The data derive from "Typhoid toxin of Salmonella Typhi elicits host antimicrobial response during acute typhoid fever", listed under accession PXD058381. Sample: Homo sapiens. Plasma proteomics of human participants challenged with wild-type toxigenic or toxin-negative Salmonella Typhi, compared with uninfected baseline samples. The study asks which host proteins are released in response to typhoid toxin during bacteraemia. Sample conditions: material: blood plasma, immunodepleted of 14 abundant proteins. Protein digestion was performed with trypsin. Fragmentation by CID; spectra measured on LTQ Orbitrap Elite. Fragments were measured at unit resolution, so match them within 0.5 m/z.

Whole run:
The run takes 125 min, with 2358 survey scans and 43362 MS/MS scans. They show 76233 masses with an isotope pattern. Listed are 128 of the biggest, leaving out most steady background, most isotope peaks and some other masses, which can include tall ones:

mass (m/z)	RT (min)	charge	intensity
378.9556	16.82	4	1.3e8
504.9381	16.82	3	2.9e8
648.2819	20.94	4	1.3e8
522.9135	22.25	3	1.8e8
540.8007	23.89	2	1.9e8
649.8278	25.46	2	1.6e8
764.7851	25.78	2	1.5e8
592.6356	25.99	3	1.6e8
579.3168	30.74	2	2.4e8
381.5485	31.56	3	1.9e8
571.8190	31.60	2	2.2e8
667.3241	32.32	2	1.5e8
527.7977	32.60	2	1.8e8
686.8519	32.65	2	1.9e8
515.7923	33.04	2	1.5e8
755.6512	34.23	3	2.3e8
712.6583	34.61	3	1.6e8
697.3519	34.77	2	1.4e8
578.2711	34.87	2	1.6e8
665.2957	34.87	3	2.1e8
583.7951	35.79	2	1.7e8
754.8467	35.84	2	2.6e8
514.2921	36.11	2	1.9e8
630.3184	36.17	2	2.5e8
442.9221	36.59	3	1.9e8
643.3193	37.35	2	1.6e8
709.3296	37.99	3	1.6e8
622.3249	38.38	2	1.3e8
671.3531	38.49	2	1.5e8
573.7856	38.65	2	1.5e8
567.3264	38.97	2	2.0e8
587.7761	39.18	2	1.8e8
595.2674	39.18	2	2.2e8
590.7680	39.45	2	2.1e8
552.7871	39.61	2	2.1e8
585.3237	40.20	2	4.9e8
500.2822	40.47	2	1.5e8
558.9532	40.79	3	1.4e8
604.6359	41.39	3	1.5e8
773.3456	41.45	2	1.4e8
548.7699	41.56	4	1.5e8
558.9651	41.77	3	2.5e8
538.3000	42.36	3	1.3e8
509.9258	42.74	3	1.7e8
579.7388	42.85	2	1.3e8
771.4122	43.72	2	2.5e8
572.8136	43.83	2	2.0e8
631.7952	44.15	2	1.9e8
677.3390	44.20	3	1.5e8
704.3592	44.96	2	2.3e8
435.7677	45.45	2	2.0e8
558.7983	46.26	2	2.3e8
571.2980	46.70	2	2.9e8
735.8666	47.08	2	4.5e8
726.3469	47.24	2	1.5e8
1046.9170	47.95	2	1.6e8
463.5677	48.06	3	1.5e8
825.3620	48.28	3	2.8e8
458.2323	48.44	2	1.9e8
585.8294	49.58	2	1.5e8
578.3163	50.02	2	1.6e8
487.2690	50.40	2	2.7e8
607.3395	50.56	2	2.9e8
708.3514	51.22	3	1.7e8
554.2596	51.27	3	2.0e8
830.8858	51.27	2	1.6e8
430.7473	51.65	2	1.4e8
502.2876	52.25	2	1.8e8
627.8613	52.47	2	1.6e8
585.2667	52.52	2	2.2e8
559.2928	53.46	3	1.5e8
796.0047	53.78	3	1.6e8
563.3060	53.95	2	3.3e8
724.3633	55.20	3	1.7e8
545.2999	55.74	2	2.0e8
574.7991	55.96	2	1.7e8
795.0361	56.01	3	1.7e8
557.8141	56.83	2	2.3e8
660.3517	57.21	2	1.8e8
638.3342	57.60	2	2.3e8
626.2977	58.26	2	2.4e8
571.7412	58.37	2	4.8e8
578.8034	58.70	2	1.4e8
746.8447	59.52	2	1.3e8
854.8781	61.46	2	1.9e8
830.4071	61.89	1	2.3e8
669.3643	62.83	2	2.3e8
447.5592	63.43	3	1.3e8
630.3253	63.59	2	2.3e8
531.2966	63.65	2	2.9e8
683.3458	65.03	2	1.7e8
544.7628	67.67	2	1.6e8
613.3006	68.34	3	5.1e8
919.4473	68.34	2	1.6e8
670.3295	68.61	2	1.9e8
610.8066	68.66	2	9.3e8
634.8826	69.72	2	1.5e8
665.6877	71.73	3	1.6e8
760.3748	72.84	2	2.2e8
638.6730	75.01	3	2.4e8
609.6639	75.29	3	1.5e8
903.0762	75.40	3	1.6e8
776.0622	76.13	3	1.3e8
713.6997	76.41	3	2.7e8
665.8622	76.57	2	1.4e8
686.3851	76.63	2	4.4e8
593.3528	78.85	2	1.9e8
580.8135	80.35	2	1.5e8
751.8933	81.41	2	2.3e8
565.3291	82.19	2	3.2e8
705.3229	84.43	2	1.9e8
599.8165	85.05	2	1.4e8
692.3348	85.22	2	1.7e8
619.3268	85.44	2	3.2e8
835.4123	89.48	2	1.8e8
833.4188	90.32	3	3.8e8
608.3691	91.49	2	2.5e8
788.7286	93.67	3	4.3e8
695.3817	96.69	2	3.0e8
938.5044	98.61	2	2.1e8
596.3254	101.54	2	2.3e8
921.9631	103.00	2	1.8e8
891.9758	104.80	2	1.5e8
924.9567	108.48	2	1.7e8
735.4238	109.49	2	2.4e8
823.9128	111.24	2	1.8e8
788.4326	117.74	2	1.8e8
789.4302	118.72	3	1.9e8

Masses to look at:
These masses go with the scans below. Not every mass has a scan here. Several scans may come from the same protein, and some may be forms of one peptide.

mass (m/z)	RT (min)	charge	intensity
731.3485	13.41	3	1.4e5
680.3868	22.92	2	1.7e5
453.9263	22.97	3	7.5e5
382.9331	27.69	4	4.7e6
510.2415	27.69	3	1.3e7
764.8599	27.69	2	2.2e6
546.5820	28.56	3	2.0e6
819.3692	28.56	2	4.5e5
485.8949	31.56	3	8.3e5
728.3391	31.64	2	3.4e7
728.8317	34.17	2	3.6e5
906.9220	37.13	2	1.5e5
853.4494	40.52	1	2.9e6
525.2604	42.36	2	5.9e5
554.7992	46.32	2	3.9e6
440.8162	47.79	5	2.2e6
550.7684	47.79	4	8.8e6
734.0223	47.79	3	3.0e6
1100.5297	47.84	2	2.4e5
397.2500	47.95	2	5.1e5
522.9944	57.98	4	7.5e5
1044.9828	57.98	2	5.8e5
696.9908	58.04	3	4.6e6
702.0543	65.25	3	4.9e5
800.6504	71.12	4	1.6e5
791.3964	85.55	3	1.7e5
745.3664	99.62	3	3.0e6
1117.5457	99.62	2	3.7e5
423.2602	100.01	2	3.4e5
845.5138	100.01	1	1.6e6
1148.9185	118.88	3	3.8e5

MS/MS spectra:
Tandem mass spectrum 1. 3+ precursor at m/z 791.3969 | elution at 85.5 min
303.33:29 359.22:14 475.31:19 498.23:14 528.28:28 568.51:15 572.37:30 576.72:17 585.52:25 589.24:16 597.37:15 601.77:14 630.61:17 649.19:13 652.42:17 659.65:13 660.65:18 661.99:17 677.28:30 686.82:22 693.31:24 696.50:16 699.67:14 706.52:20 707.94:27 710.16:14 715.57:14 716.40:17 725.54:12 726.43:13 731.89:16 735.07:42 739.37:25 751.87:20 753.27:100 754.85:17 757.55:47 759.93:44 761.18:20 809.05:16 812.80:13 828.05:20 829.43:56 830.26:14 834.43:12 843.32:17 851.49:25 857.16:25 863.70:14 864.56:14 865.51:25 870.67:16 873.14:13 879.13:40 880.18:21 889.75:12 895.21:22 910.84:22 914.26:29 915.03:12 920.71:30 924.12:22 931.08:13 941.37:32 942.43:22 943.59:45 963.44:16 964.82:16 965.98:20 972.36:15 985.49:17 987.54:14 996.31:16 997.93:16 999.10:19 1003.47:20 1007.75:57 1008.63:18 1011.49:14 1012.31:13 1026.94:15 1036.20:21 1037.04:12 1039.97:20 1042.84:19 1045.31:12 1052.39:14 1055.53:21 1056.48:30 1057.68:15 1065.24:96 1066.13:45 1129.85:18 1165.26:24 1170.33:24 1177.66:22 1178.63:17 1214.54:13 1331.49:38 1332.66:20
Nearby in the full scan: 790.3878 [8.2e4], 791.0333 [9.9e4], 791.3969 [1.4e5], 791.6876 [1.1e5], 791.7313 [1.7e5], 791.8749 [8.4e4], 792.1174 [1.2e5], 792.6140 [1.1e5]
Assigned peaks:
ion	m/z
y2	303.33
y4	475.31
y5	572.37
y10	1055.53
y10^2	528.28
y11^2	601.77
y12^2	652.42
y15^2	829.43
y16^2	879.13
y17^2	943.59
y18^2	1007.75
y19^2	1065.24
y20^3	753.27
b3	359.22
b8	941.37
Candidates, best first:
- DKDQEVLLQTFLDD(-18.01)ASPGDKR (prob. 45%)
- DKDQEVLLQTFLD(-18.01)DASPGDKR (prob. 40%)

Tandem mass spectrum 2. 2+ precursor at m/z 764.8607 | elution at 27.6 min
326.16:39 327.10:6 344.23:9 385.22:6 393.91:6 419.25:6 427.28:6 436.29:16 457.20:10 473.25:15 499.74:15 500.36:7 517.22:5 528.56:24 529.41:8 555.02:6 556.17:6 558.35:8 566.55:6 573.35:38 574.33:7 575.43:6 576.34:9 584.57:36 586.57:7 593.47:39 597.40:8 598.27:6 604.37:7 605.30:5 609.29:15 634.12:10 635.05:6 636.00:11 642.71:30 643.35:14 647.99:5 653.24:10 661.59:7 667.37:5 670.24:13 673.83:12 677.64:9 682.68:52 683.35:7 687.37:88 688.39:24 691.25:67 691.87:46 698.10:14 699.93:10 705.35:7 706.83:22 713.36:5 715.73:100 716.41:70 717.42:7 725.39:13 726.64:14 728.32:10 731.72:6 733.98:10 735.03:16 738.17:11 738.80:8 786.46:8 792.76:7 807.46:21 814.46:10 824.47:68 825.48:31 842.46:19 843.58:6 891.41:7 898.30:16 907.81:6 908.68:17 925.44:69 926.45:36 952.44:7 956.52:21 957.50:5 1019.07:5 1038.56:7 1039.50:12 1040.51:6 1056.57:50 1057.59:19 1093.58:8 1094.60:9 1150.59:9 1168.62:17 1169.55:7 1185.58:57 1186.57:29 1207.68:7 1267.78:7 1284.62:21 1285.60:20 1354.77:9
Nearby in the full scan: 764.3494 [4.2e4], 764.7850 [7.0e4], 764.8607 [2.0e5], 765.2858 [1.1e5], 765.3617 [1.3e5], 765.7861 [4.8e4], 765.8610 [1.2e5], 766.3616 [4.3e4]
Assigned peaks:
ion	m/z
y3	436.29
y4	573.35
y5	687.37
y6	824.47
y7	925.44
y8	1056.57
y9	1185.58
y9^2	593.47
y10	1284.62
y11^2	691.25
b3	344.23
b4	473.25
b5	604.37
b6	705.35
b7	842.46
b8	956.52
b9	1093.58
b10	1207.68
b11	1354.77
y3-17	419.25
y6-17	807.46
y8-18	1038.56
y8-17	1039.50
b3-18	326.16
a5	576.34
a7	814.46
y4 13C	574.33
y5 13C	688.39
y6 13C	825.48
b7 13C	843.58
y7 13C	926.45
b8 13C	957.50
y8-17 13C	1040.51
y8 13C	1057.59
y9 13C	1186.57
y10 13C	1285.60
Candidates, best first:
- FPVEMTHNHNFR (prob. 99%)

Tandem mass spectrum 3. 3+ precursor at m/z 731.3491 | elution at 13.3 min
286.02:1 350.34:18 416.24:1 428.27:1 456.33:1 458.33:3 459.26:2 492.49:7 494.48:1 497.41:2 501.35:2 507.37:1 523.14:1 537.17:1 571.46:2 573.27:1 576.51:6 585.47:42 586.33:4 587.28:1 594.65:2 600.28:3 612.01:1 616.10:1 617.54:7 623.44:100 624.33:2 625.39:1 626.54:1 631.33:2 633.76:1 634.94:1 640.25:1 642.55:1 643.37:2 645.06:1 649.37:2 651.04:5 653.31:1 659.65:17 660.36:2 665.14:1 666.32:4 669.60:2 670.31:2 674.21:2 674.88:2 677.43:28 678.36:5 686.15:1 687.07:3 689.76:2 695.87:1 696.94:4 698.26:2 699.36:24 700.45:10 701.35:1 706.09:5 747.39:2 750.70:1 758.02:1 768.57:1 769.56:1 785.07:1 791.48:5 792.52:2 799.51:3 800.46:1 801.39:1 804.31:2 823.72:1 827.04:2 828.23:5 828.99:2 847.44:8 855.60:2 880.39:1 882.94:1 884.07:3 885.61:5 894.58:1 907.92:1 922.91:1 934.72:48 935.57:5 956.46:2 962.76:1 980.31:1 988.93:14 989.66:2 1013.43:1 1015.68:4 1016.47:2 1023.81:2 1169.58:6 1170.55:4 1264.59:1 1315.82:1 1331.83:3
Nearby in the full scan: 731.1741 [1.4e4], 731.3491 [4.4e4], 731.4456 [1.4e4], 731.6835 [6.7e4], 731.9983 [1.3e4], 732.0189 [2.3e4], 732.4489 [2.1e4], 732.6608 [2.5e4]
Assigned peaks: -
Candidates, best first: unknown

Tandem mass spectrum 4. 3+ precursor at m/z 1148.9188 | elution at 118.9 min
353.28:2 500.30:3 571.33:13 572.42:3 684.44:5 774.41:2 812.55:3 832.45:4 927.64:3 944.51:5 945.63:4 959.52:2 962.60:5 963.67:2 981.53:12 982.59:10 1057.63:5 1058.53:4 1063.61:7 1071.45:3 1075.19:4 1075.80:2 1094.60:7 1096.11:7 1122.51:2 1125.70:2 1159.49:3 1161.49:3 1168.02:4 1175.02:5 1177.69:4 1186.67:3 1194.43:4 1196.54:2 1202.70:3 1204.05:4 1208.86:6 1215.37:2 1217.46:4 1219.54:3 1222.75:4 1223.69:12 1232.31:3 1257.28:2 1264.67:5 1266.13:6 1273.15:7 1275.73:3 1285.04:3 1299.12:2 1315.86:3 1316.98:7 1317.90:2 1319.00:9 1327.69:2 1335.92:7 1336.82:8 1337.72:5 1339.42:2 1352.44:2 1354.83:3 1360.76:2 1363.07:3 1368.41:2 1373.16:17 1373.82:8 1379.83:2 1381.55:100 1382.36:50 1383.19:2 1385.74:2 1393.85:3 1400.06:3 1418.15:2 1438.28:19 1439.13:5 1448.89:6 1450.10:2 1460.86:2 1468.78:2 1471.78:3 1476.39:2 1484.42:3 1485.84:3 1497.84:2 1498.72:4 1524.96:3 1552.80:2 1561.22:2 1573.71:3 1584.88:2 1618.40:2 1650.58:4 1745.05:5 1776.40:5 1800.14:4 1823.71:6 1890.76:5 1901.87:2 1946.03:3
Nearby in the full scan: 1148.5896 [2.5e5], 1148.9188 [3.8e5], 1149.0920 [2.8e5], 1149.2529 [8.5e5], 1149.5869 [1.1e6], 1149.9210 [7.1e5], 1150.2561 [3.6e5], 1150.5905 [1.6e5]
Assigned peaks:
ion	m/z
y9	962.60
y10	1063.61
y11	1177.69
y12	1264.67
y26^2	1381.55
b3	353.28
b4	500.30
b5	571.33
b6	684.44
y9-18	944.51
y13-17	1360.76
y26-17^2	1373.16
b5 13C	572.42
y9-18 13C	945.63
y9 13C	963.67
Candidates, best first:
- (-17.03)-QLQFALPDSLTTWEIQGVGISNTGIC(+57.02)VADTVK (prob. 90%)

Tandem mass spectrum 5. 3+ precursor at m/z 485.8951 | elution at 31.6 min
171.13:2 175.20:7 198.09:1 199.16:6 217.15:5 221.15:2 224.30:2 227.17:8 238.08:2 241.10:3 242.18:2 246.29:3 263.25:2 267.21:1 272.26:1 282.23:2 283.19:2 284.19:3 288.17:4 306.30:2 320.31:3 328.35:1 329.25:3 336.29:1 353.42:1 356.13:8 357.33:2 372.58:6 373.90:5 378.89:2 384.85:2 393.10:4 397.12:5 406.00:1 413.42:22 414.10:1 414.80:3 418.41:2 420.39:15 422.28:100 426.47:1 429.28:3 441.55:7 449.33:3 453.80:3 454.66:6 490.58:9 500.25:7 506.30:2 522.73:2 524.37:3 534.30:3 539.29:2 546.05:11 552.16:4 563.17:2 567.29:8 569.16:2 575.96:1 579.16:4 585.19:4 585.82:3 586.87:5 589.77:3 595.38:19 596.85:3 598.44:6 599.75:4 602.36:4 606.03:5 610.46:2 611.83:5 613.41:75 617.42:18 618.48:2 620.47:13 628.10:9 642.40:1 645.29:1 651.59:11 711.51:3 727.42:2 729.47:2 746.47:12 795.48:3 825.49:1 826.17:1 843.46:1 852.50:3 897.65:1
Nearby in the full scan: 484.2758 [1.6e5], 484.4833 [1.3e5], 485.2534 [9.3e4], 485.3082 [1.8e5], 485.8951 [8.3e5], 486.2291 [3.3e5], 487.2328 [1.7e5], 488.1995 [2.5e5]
Assigned peaks:
ion	m/z
y1	175.20
y2	246.29
y5	617.42
y6	746.47
y6^2	373.90
y7^2	422.28
y11^2	620.47
b2	217.15
b3	288.17
b5	500.25
b6	613.41
b8^2	420.39
y7-18^2	413.42
b2-18	199.16
b6-18	595.38
y5 13C	618.48
Candidates, best first:
- TDAPDLPEENQAR (prob. 99%)

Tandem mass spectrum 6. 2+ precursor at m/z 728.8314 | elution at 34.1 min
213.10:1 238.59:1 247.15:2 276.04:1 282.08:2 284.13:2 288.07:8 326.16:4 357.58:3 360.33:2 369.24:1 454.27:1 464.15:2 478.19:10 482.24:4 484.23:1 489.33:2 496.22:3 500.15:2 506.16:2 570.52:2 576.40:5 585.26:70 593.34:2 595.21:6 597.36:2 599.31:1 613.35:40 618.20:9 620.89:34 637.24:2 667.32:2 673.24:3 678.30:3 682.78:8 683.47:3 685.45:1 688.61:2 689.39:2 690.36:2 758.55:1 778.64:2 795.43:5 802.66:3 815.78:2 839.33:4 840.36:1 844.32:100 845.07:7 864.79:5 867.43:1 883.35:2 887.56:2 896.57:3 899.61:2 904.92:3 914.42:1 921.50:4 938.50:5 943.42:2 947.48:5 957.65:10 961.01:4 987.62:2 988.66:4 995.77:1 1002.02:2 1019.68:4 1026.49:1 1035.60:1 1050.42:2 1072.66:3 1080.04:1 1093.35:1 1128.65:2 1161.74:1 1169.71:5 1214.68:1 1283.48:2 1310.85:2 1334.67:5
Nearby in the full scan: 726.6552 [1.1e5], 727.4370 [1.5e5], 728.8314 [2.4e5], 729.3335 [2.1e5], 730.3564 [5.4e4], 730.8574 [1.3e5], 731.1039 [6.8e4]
Relative to scan 5, the neutral mass is about 0.98 Da heavier. Shared peaks include scan 5's b3, b5, b6 and y11^2.
Assigned peaks:
ion	m/z
y4	489.33
y5	618.20
y7	844.32
y8	957.65
y10^2	585.26
y11^2	620.89
y12^2	678.30
b3	288.07
b5	500.15
b6	613.35
b8	839.33
b5-18	482.24
b6-18	595.21
b8 13C	840.36
Candidates, best first:
- TDAPDLPEEN(+0.98)QAR (prob. 65%)
- TDAPDLPEENQ(+0.98)AR (prob. 25%)

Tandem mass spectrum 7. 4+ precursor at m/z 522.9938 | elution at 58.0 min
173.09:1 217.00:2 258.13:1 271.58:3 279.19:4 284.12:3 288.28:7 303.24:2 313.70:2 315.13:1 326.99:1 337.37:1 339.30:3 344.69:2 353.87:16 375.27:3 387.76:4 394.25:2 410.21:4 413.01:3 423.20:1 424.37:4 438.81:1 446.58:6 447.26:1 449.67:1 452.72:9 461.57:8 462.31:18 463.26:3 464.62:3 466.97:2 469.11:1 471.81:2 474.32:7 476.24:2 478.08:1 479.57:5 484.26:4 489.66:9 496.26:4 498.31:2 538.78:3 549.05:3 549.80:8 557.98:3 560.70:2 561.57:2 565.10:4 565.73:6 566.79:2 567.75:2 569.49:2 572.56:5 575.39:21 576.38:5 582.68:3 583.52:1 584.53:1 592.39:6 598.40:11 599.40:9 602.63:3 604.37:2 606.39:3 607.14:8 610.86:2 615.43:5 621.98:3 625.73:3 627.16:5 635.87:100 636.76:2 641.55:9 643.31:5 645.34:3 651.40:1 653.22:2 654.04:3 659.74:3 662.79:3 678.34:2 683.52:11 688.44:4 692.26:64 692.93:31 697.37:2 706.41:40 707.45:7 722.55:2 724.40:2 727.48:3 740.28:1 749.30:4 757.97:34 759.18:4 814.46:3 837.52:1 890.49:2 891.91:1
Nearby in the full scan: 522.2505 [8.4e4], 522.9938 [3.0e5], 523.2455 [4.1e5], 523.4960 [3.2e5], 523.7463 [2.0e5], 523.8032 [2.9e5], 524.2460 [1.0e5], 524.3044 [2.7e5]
Assigned peaks:
ion	m/z
y3	375.27
y4	462.31
y5	575.39
y6	706.41
y6^2	353.87
b9^2	549.80
b11^2	635.87
b12^2	692.26
b13^2	757.97
y6-18	688.44
b10-18^2	598.40
b12-18^2	683.52
y4 13C	463.26
y5 13C	576.38
y6 13C	707.45
Candidates, best first:
- DDKHEQDMVN(+0.98)GIMLSVEK (prob. 90%)
- DDKHEQ(+0.98)DMVNGIMLSVEK (prob. 5%)

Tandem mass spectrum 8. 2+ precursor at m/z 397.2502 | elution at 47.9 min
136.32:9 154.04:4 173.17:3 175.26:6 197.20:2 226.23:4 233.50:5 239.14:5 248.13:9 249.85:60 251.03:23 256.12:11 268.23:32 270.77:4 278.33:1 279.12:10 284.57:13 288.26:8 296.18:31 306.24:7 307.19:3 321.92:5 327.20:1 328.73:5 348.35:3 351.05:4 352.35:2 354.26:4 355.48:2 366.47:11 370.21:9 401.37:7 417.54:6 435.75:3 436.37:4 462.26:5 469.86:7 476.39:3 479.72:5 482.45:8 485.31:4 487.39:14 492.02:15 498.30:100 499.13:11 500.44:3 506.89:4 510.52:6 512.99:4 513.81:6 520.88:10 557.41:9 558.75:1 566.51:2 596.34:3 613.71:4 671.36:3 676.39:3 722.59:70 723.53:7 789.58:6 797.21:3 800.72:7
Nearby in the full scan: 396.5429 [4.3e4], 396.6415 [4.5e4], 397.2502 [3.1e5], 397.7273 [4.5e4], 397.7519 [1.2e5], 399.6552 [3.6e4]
Assigned peaks:
ion	m/z
y4	498.30
y4^2	249.85
b2	197.20
b3	296.18
b5	510.52
b3-18	278.33
a3	268.23
y4 13C	499.13
Candidates, best first:
- PVVTIHK (prob. 60%)

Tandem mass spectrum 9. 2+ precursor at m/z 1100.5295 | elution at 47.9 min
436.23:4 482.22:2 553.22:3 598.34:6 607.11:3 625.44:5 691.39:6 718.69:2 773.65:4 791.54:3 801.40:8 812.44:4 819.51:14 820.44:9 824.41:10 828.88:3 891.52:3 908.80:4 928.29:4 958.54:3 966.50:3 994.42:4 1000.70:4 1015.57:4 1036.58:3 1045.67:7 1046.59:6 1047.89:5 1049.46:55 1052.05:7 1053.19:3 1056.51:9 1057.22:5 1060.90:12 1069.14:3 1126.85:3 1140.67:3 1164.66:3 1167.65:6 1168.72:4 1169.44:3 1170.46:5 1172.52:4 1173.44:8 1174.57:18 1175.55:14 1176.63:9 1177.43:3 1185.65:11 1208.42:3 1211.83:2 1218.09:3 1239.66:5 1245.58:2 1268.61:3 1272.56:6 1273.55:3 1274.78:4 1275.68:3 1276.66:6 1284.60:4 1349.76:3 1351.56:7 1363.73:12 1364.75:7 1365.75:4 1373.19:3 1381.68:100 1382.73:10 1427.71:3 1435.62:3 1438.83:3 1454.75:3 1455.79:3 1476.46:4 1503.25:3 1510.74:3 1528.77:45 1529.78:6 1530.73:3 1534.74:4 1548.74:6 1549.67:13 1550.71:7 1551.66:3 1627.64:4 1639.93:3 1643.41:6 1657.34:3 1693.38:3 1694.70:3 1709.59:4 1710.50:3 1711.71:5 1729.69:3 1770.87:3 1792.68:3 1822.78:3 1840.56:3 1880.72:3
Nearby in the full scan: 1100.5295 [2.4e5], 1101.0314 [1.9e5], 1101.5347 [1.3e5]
Relative to scan 2, this peptide measures about 671.34 Da heavier. Shared peaks include that scan's y3, y6, y8, y9, y10 and y11^2. Moved by the same mass: scan 2's b3 to 1015.57 (b9 here), b5 to 1275.68 (b11 here).
Assigned peaks:
ion	m/z
y3	436.23
y6	824.41
y8	1056.51
y9	1185.65
y10	1284.60
y11	1381.68
y11^2	691.39
y12	1528.77
y14	1770.87
b7	819.51
b9	1015.57
b11	1275.68
y9-18	1167.65
y11-18	1363.73
y12-18	1510.74
b7-18	801.40
a7	791.54
b7 13C	820.44
y9-18 13C	1168.72
y11 13C	1382.73
y12 13C	1529.78
Candidates, best first:
- GSWVNKFPVEMTHNHNFR (prob. 99%)

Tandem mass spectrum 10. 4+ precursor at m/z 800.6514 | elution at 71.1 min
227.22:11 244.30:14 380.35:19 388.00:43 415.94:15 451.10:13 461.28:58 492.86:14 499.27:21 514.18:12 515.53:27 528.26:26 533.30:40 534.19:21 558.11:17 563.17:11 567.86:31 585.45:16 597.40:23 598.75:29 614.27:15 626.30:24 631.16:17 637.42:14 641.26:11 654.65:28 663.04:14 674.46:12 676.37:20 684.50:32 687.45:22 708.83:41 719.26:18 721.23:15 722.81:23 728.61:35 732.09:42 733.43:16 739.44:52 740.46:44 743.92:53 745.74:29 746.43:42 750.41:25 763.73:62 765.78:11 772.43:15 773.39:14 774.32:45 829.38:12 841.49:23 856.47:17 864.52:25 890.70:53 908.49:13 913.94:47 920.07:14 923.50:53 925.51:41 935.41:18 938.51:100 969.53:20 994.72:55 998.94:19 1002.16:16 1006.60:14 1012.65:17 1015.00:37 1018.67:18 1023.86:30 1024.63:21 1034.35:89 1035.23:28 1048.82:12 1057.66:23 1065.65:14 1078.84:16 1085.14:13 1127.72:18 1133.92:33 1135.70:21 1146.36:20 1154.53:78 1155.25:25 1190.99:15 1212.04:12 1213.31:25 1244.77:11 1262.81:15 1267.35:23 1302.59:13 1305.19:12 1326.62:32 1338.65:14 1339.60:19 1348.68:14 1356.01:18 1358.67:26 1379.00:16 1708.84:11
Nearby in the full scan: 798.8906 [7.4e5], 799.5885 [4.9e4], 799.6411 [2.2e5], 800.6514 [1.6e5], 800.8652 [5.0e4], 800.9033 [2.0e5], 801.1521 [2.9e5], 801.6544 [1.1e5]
Assigned peaks:
ion	m/z
y4	461.28
y7	774.32
y7^2	388.00
y13^2	739.44
y15^2	864.52
y17^2	994.72
y20^2	1154.53
y21^2	1212.04
b4	514.18
b9	1065.65
b9^2	533.30
b17^2	1034.35
b23^3	913.94
y12-18	1358.67
b5-18	597.40
a6	750.41
b26^3 or y9-18	1018.67
Candidates, best first:
- RM(+15.99)PITYDN(+0.98)GFLFIHTDKPVYTPDQSVK (prob. 98%)

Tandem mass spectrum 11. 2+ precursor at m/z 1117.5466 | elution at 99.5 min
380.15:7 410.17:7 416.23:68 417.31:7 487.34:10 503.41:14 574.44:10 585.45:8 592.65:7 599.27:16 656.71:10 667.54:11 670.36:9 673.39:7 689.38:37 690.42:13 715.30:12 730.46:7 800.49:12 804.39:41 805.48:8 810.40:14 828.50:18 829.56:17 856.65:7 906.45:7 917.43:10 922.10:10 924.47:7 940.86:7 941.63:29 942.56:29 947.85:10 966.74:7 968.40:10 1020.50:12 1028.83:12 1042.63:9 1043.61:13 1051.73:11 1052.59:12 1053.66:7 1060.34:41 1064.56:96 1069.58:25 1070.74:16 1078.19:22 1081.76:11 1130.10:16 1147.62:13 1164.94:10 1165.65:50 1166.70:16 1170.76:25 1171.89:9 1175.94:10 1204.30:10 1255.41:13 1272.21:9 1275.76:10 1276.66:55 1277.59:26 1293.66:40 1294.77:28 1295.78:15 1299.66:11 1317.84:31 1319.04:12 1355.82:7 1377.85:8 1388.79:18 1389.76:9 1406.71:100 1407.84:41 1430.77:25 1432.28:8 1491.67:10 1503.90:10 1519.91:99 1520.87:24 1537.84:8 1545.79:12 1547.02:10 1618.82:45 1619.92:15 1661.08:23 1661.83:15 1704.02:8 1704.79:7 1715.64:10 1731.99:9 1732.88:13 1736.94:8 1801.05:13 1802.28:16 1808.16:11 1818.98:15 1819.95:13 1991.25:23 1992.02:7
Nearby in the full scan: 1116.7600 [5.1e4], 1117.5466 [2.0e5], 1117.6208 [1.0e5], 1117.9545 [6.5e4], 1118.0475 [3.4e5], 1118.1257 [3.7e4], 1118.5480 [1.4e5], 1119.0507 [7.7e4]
Assigned peaks:
ion	m/z
y4	416.23
y5	503.41
y6	574.44
y7	689.38
y8	804.39
y9	917.43
y10	1064.56
y11	1165.65
y12	1293.66
y13	1406.71
y14	1519.91
y15	1618.82
y19^2	1060.34
b4	487.34
b6	715.30
b7	828.50
b8	941.63
b9	1069.58
b10	1170.76
b11	1317.84
b12	1430.77
b13	1545.79
b15	1731.99
b16	1818.98
y11-18	1147.62
y12-17	1276.66
b5-17	599.27
b8-17	924.47
b9-17	1052.59
b11-18	1299.66
a7	800.49
y4 13C	417.31
y7 13C	690.42
y8 13C	805.48
b9-17 13C	1053.66
b9 13C	1070.74
y11 13C	1166.70
b10 13C	1171.89
y12-17 13C	1277.59
y12 13C	1294.77
b11 13C	1319.04
y13 13C	1407.84
y14 13C	1520.87
y15 13C	1619.92
b16 13C	1819.95
Candidates, best first:
- DKDQEVLLQTFLDDASPGDK (prob. 99%)

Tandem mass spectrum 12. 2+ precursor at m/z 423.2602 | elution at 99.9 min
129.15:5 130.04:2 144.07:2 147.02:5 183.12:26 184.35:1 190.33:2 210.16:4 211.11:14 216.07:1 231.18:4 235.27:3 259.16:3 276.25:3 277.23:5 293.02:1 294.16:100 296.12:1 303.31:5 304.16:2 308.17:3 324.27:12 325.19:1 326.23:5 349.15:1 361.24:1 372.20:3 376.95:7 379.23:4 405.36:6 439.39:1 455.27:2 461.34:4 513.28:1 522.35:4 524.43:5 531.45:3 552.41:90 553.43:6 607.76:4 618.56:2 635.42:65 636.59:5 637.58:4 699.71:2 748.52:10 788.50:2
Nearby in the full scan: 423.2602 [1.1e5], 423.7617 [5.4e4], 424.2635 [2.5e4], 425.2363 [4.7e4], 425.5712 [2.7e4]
Assigned peaks:
ion	m/z
y1	147.02
y2	294.16
y4	522.35
y5	635.42
y6	748.52
b2	211.11
b3	324.27
b5	552.41
y1-18	129.15
y2-18	276.25
y2-17	277.23
a2	183.12
a5	524.43
b5 13C	553.43
y5 13C	636.59
Candidates, best first:
- PILLDFK (prob. 98%)

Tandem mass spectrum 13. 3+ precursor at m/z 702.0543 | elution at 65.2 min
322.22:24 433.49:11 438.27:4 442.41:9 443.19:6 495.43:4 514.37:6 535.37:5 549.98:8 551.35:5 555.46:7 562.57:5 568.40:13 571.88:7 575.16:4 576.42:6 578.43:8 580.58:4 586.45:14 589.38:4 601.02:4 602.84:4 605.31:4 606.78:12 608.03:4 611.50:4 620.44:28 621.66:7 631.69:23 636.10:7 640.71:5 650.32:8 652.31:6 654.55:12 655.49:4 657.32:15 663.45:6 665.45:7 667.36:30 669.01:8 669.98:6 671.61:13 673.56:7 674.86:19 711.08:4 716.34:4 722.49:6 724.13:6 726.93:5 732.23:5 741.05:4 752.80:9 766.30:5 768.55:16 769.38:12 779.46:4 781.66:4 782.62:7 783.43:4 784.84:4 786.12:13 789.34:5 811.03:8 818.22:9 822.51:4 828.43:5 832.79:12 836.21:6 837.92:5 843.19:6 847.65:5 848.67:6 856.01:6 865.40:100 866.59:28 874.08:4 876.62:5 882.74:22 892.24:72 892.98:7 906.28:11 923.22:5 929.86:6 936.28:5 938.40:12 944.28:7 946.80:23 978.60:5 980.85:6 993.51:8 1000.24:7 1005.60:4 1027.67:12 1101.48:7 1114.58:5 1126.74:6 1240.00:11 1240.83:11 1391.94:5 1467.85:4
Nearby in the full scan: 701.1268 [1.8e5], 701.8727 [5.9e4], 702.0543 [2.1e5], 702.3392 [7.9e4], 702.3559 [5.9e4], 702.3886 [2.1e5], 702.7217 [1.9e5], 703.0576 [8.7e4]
Assigned peaks:
ion	m/z
y2	322.22
y4	568.40
y5	667.36
y6	768.55
y7	865.40
y7^2	433.49
y8	978.60
y14^2	818.22
y15^2	882.74
y16^2	946.80
y16^3	631.69
b6	654.55
b10	1126.74
b11	1240.00
b11^2	620.44
b12^2	669.01
b16^2	892.24
a4	442.41
b6 13C	655.49
y7 13C	866.59
Candidates, best first:
- LVKEALKESQLPTVMDFR (prob. 99%)

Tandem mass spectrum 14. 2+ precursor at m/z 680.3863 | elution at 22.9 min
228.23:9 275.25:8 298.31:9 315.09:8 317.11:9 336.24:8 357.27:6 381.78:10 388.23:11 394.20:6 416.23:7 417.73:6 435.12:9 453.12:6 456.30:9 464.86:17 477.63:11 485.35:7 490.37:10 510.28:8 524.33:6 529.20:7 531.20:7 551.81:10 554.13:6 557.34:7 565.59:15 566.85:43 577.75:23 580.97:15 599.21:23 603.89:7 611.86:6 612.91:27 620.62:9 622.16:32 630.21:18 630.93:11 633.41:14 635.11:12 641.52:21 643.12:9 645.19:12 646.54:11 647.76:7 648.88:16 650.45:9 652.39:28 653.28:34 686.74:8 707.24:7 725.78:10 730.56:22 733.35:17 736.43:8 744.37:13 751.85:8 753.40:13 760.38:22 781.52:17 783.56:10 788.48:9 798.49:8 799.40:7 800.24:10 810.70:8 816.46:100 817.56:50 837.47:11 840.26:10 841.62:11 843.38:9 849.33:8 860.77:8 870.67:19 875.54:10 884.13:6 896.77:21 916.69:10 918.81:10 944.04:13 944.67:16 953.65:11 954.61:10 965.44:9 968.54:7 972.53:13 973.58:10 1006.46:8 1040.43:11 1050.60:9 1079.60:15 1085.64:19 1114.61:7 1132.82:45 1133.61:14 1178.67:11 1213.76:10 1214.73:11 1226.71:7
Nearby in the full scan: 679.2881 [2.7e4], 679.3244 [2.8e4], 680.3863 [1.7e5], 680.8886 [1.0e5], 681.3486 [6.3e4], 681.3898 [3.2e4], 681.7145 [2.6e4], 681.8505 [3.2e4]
Assigned peaks:
ion	m/z
y2	275.25
y7	816.46
y8	944.67
y10	1132.82
y10^2	566.85
y11^2	630.93
b2	228.23
b3	315.09
b4	416.23
b6	641.52
b8	841.62
b9	972.53
b10	1085.64
b11	1213.76
y7-18	798.49
y10-18	1114.61
y11-18^2	622.16
b3-17	298.31
y3 or a4	388.23
y7 13C	817.56
b9 13C	973.58
Candidates, best first:
- VQSTKPSLMIQK (prob. 99%)

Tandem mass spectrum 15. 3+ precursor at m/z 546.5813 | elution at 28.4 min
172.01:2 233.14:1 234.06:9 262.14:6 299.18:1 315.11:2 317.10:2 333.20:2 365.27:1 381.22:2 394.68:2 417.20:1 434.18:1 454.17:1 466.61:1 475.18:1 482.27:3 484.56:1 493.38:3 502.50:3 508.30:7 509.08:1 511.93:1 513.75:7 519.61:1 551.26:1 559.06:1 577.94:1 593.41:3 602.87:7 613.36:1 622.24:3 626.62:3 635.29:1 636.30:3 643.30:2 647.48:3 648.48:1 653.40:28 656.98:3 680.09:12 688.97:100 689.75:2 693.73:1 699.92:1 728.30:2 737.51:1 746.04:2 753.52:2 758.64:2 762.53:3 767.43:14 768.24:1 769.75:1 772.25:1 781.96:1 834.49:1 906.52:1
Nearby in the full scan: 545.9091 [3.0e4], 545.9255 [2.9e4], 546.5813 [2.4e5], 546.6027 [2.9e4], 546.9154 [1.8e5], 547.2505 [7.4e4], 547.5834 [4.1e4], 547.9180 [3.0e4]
Assigned peaks:
ion	m/z
y2	234.06
y4	482.27
y8^2	502.50
y10^2	602.87
y11^2	653.40
y12^2	688.97
y13^2	762.53
b2	262.14
b3	333.20
y12-18^2	680.09
y13-18^2	753.52
Candidates, best first:
- NFATSNKM(+15.99)DMTFSK (prob. 95%)

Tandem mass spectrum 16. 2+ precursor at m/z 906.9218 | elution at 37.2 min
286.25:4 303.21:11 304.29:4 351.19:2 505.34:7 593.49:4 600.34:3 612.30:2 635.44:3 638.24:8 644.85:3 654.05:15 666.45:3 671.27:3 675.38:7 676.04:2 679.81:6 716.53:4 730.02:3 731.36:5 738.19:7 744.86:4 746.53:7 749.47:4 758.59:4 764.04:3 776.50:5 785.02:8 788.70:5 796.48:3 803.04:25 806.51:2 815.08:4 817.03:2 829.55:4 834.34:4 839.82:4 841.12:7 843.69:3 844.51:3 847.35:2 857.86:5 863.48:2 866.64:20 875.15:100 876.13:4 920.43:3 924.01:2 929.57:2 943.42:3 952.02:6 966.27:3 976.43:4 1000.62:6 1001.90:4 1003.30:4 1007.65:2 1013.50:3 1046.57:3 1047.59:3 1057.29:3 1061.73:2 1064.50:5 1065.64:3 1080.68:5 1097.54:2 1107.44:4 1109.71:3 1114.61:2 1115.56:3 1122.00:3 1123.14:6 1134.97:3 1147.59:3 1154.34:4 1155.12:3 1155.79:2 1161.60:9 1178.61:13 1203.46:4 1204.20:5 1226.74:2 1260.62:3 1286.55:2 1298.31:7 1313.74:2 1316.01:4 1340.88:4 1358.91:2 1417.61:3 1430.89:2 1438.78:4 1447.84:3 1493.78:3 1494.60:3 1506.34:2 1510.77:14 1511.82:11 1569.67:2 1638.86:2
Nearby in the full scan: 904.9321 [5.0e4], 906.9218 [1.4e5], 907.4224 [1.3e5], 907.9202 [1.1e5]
Assigned peaks:
ion	m/z
y2	303.21
y4	505.34
y6	675.38
y7	746.53
y10	1064.50
y11	1178.61
y12^2	654.05
y14^2	785.02
b5	635.44
b6	749.47
b7	806.51
b8	920.43
b14	1510.77
b15	1638.86
y2-17	286.25
y10-18	1046.57
y11-17	1161.60
b6-18	731.36
b14-17	1493.78
y10 13C	1065.64
b14-17 13C	1494.60
b14 13C	1511.82
Candidates, best first:
- MLFDKNGNM(+15.99)AGISDQR (prob. 99%)

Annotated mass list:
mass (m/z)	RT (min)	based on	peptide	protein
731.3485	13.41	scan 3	not assigned	-
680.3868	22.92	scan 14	VQSTKPSLMIQK	APOB
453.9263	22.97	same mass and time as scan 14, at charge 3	VQSTKPSLMIQK	APOB
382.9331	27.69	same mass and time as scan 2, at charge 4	FPVEMTHNHNFR	SERPIND1
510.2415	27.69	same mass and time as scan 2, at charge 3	FPVEMTHNHNFR	SERPIND1
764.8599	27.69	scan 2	FPVEMTHNHNFR	SERPIND1
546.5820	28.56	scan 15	NFATSNKM(+15.99)DMTFSK	APOB
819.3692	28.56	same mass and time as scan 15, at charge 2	NFATSNKM(+15.99)DMTFSK	APOB
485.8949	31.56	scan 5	TDAPDLPEENQAR	C5
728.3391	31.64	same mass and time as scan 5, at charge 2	TDAPDLPEENQAR	C5
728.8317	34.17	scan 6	TDAPDLPEEN(+0.98)QAR (site uncertain)	C5
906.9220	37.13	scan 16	MLFDKNGNM(+15.99)AGISDQR	SERPIND1
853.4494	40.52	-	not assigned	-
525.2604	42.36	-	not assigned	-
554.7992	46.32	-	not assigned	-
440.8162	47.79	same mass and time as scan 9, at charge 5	GSWVNKFPVEMTHNHNFR	SERPIND1
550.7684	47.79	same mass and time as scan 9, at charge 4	GSWVNKFPVEMTHNHNFR	SERPIND1
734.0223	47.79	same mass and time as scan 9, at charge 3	GSWVNKFPVEMTHNHNFR	SERPIND1
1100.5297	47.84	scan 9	GSWVNKFPVEMTHNHNFR	SERPIND1
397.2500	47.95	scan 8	PVVTIHK (uncertain)	FREM2, if the peptide is right
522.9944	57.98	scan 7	DDKHEQDMVN(+0.98)GIMLSVEK (site uncertain)	APOB
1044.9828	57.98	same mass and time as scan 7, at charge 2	DDKHEQDMVN(+0.98)GIMLSVEK (site uncertain)	APOB
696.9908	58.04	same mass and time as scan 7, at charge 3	DDKHEQDMVN(+0.98)GIMLSVEK (site uncertain)	APOB
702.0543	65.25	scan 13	LVKEALKESQLPTVMDFR	APOB
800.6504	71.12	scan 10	RM(+15.99)PITYDN(+0.98)GFLFIHTDKPVYTPDQSVK	C5
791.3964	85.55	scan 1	DKDQEVLLQTFLDD(-18.01)ASPGDKR (site uncertain)	APOB
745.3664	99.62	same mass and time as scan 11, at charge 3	DKDQEVLLQTFLDDASPGDK	APOB
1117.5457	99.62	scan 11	DKDQEVLLQTFLDDASPGDK	APOB
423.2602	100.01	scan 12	PILLDFK	SERPIND1
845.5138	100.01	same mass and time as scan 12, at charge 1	PILLDFK	SERPIND1
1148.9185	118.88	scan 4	(-17.03)-QLQFALPDSLTTWEIQGVGISNTGIC(+57.02)VADTVK	C5

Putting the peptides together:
- Scans 1, 7, 11, 13, 14 and 15: 6 peptides of Apolipoprotein B-100 (APOB, P04114). These scans cover residues 514-525, 538-558, 614-631, 743-760 and 1580-1593 of its 4563 residues.
- Scans 2, 9, 12 and 16: 4 peptides of Heparin cofactor 2 (SERPIND1, P05546). These scans cover residues 231-237, 297-314 and 416-431 of its 499 residues.
- Scans 4, 5, 6 and 10: 3 peptides of Complement C5 (C5, P01031). These scans cover residues 116-142, 437-449 and 785-816 of its 1676 residues.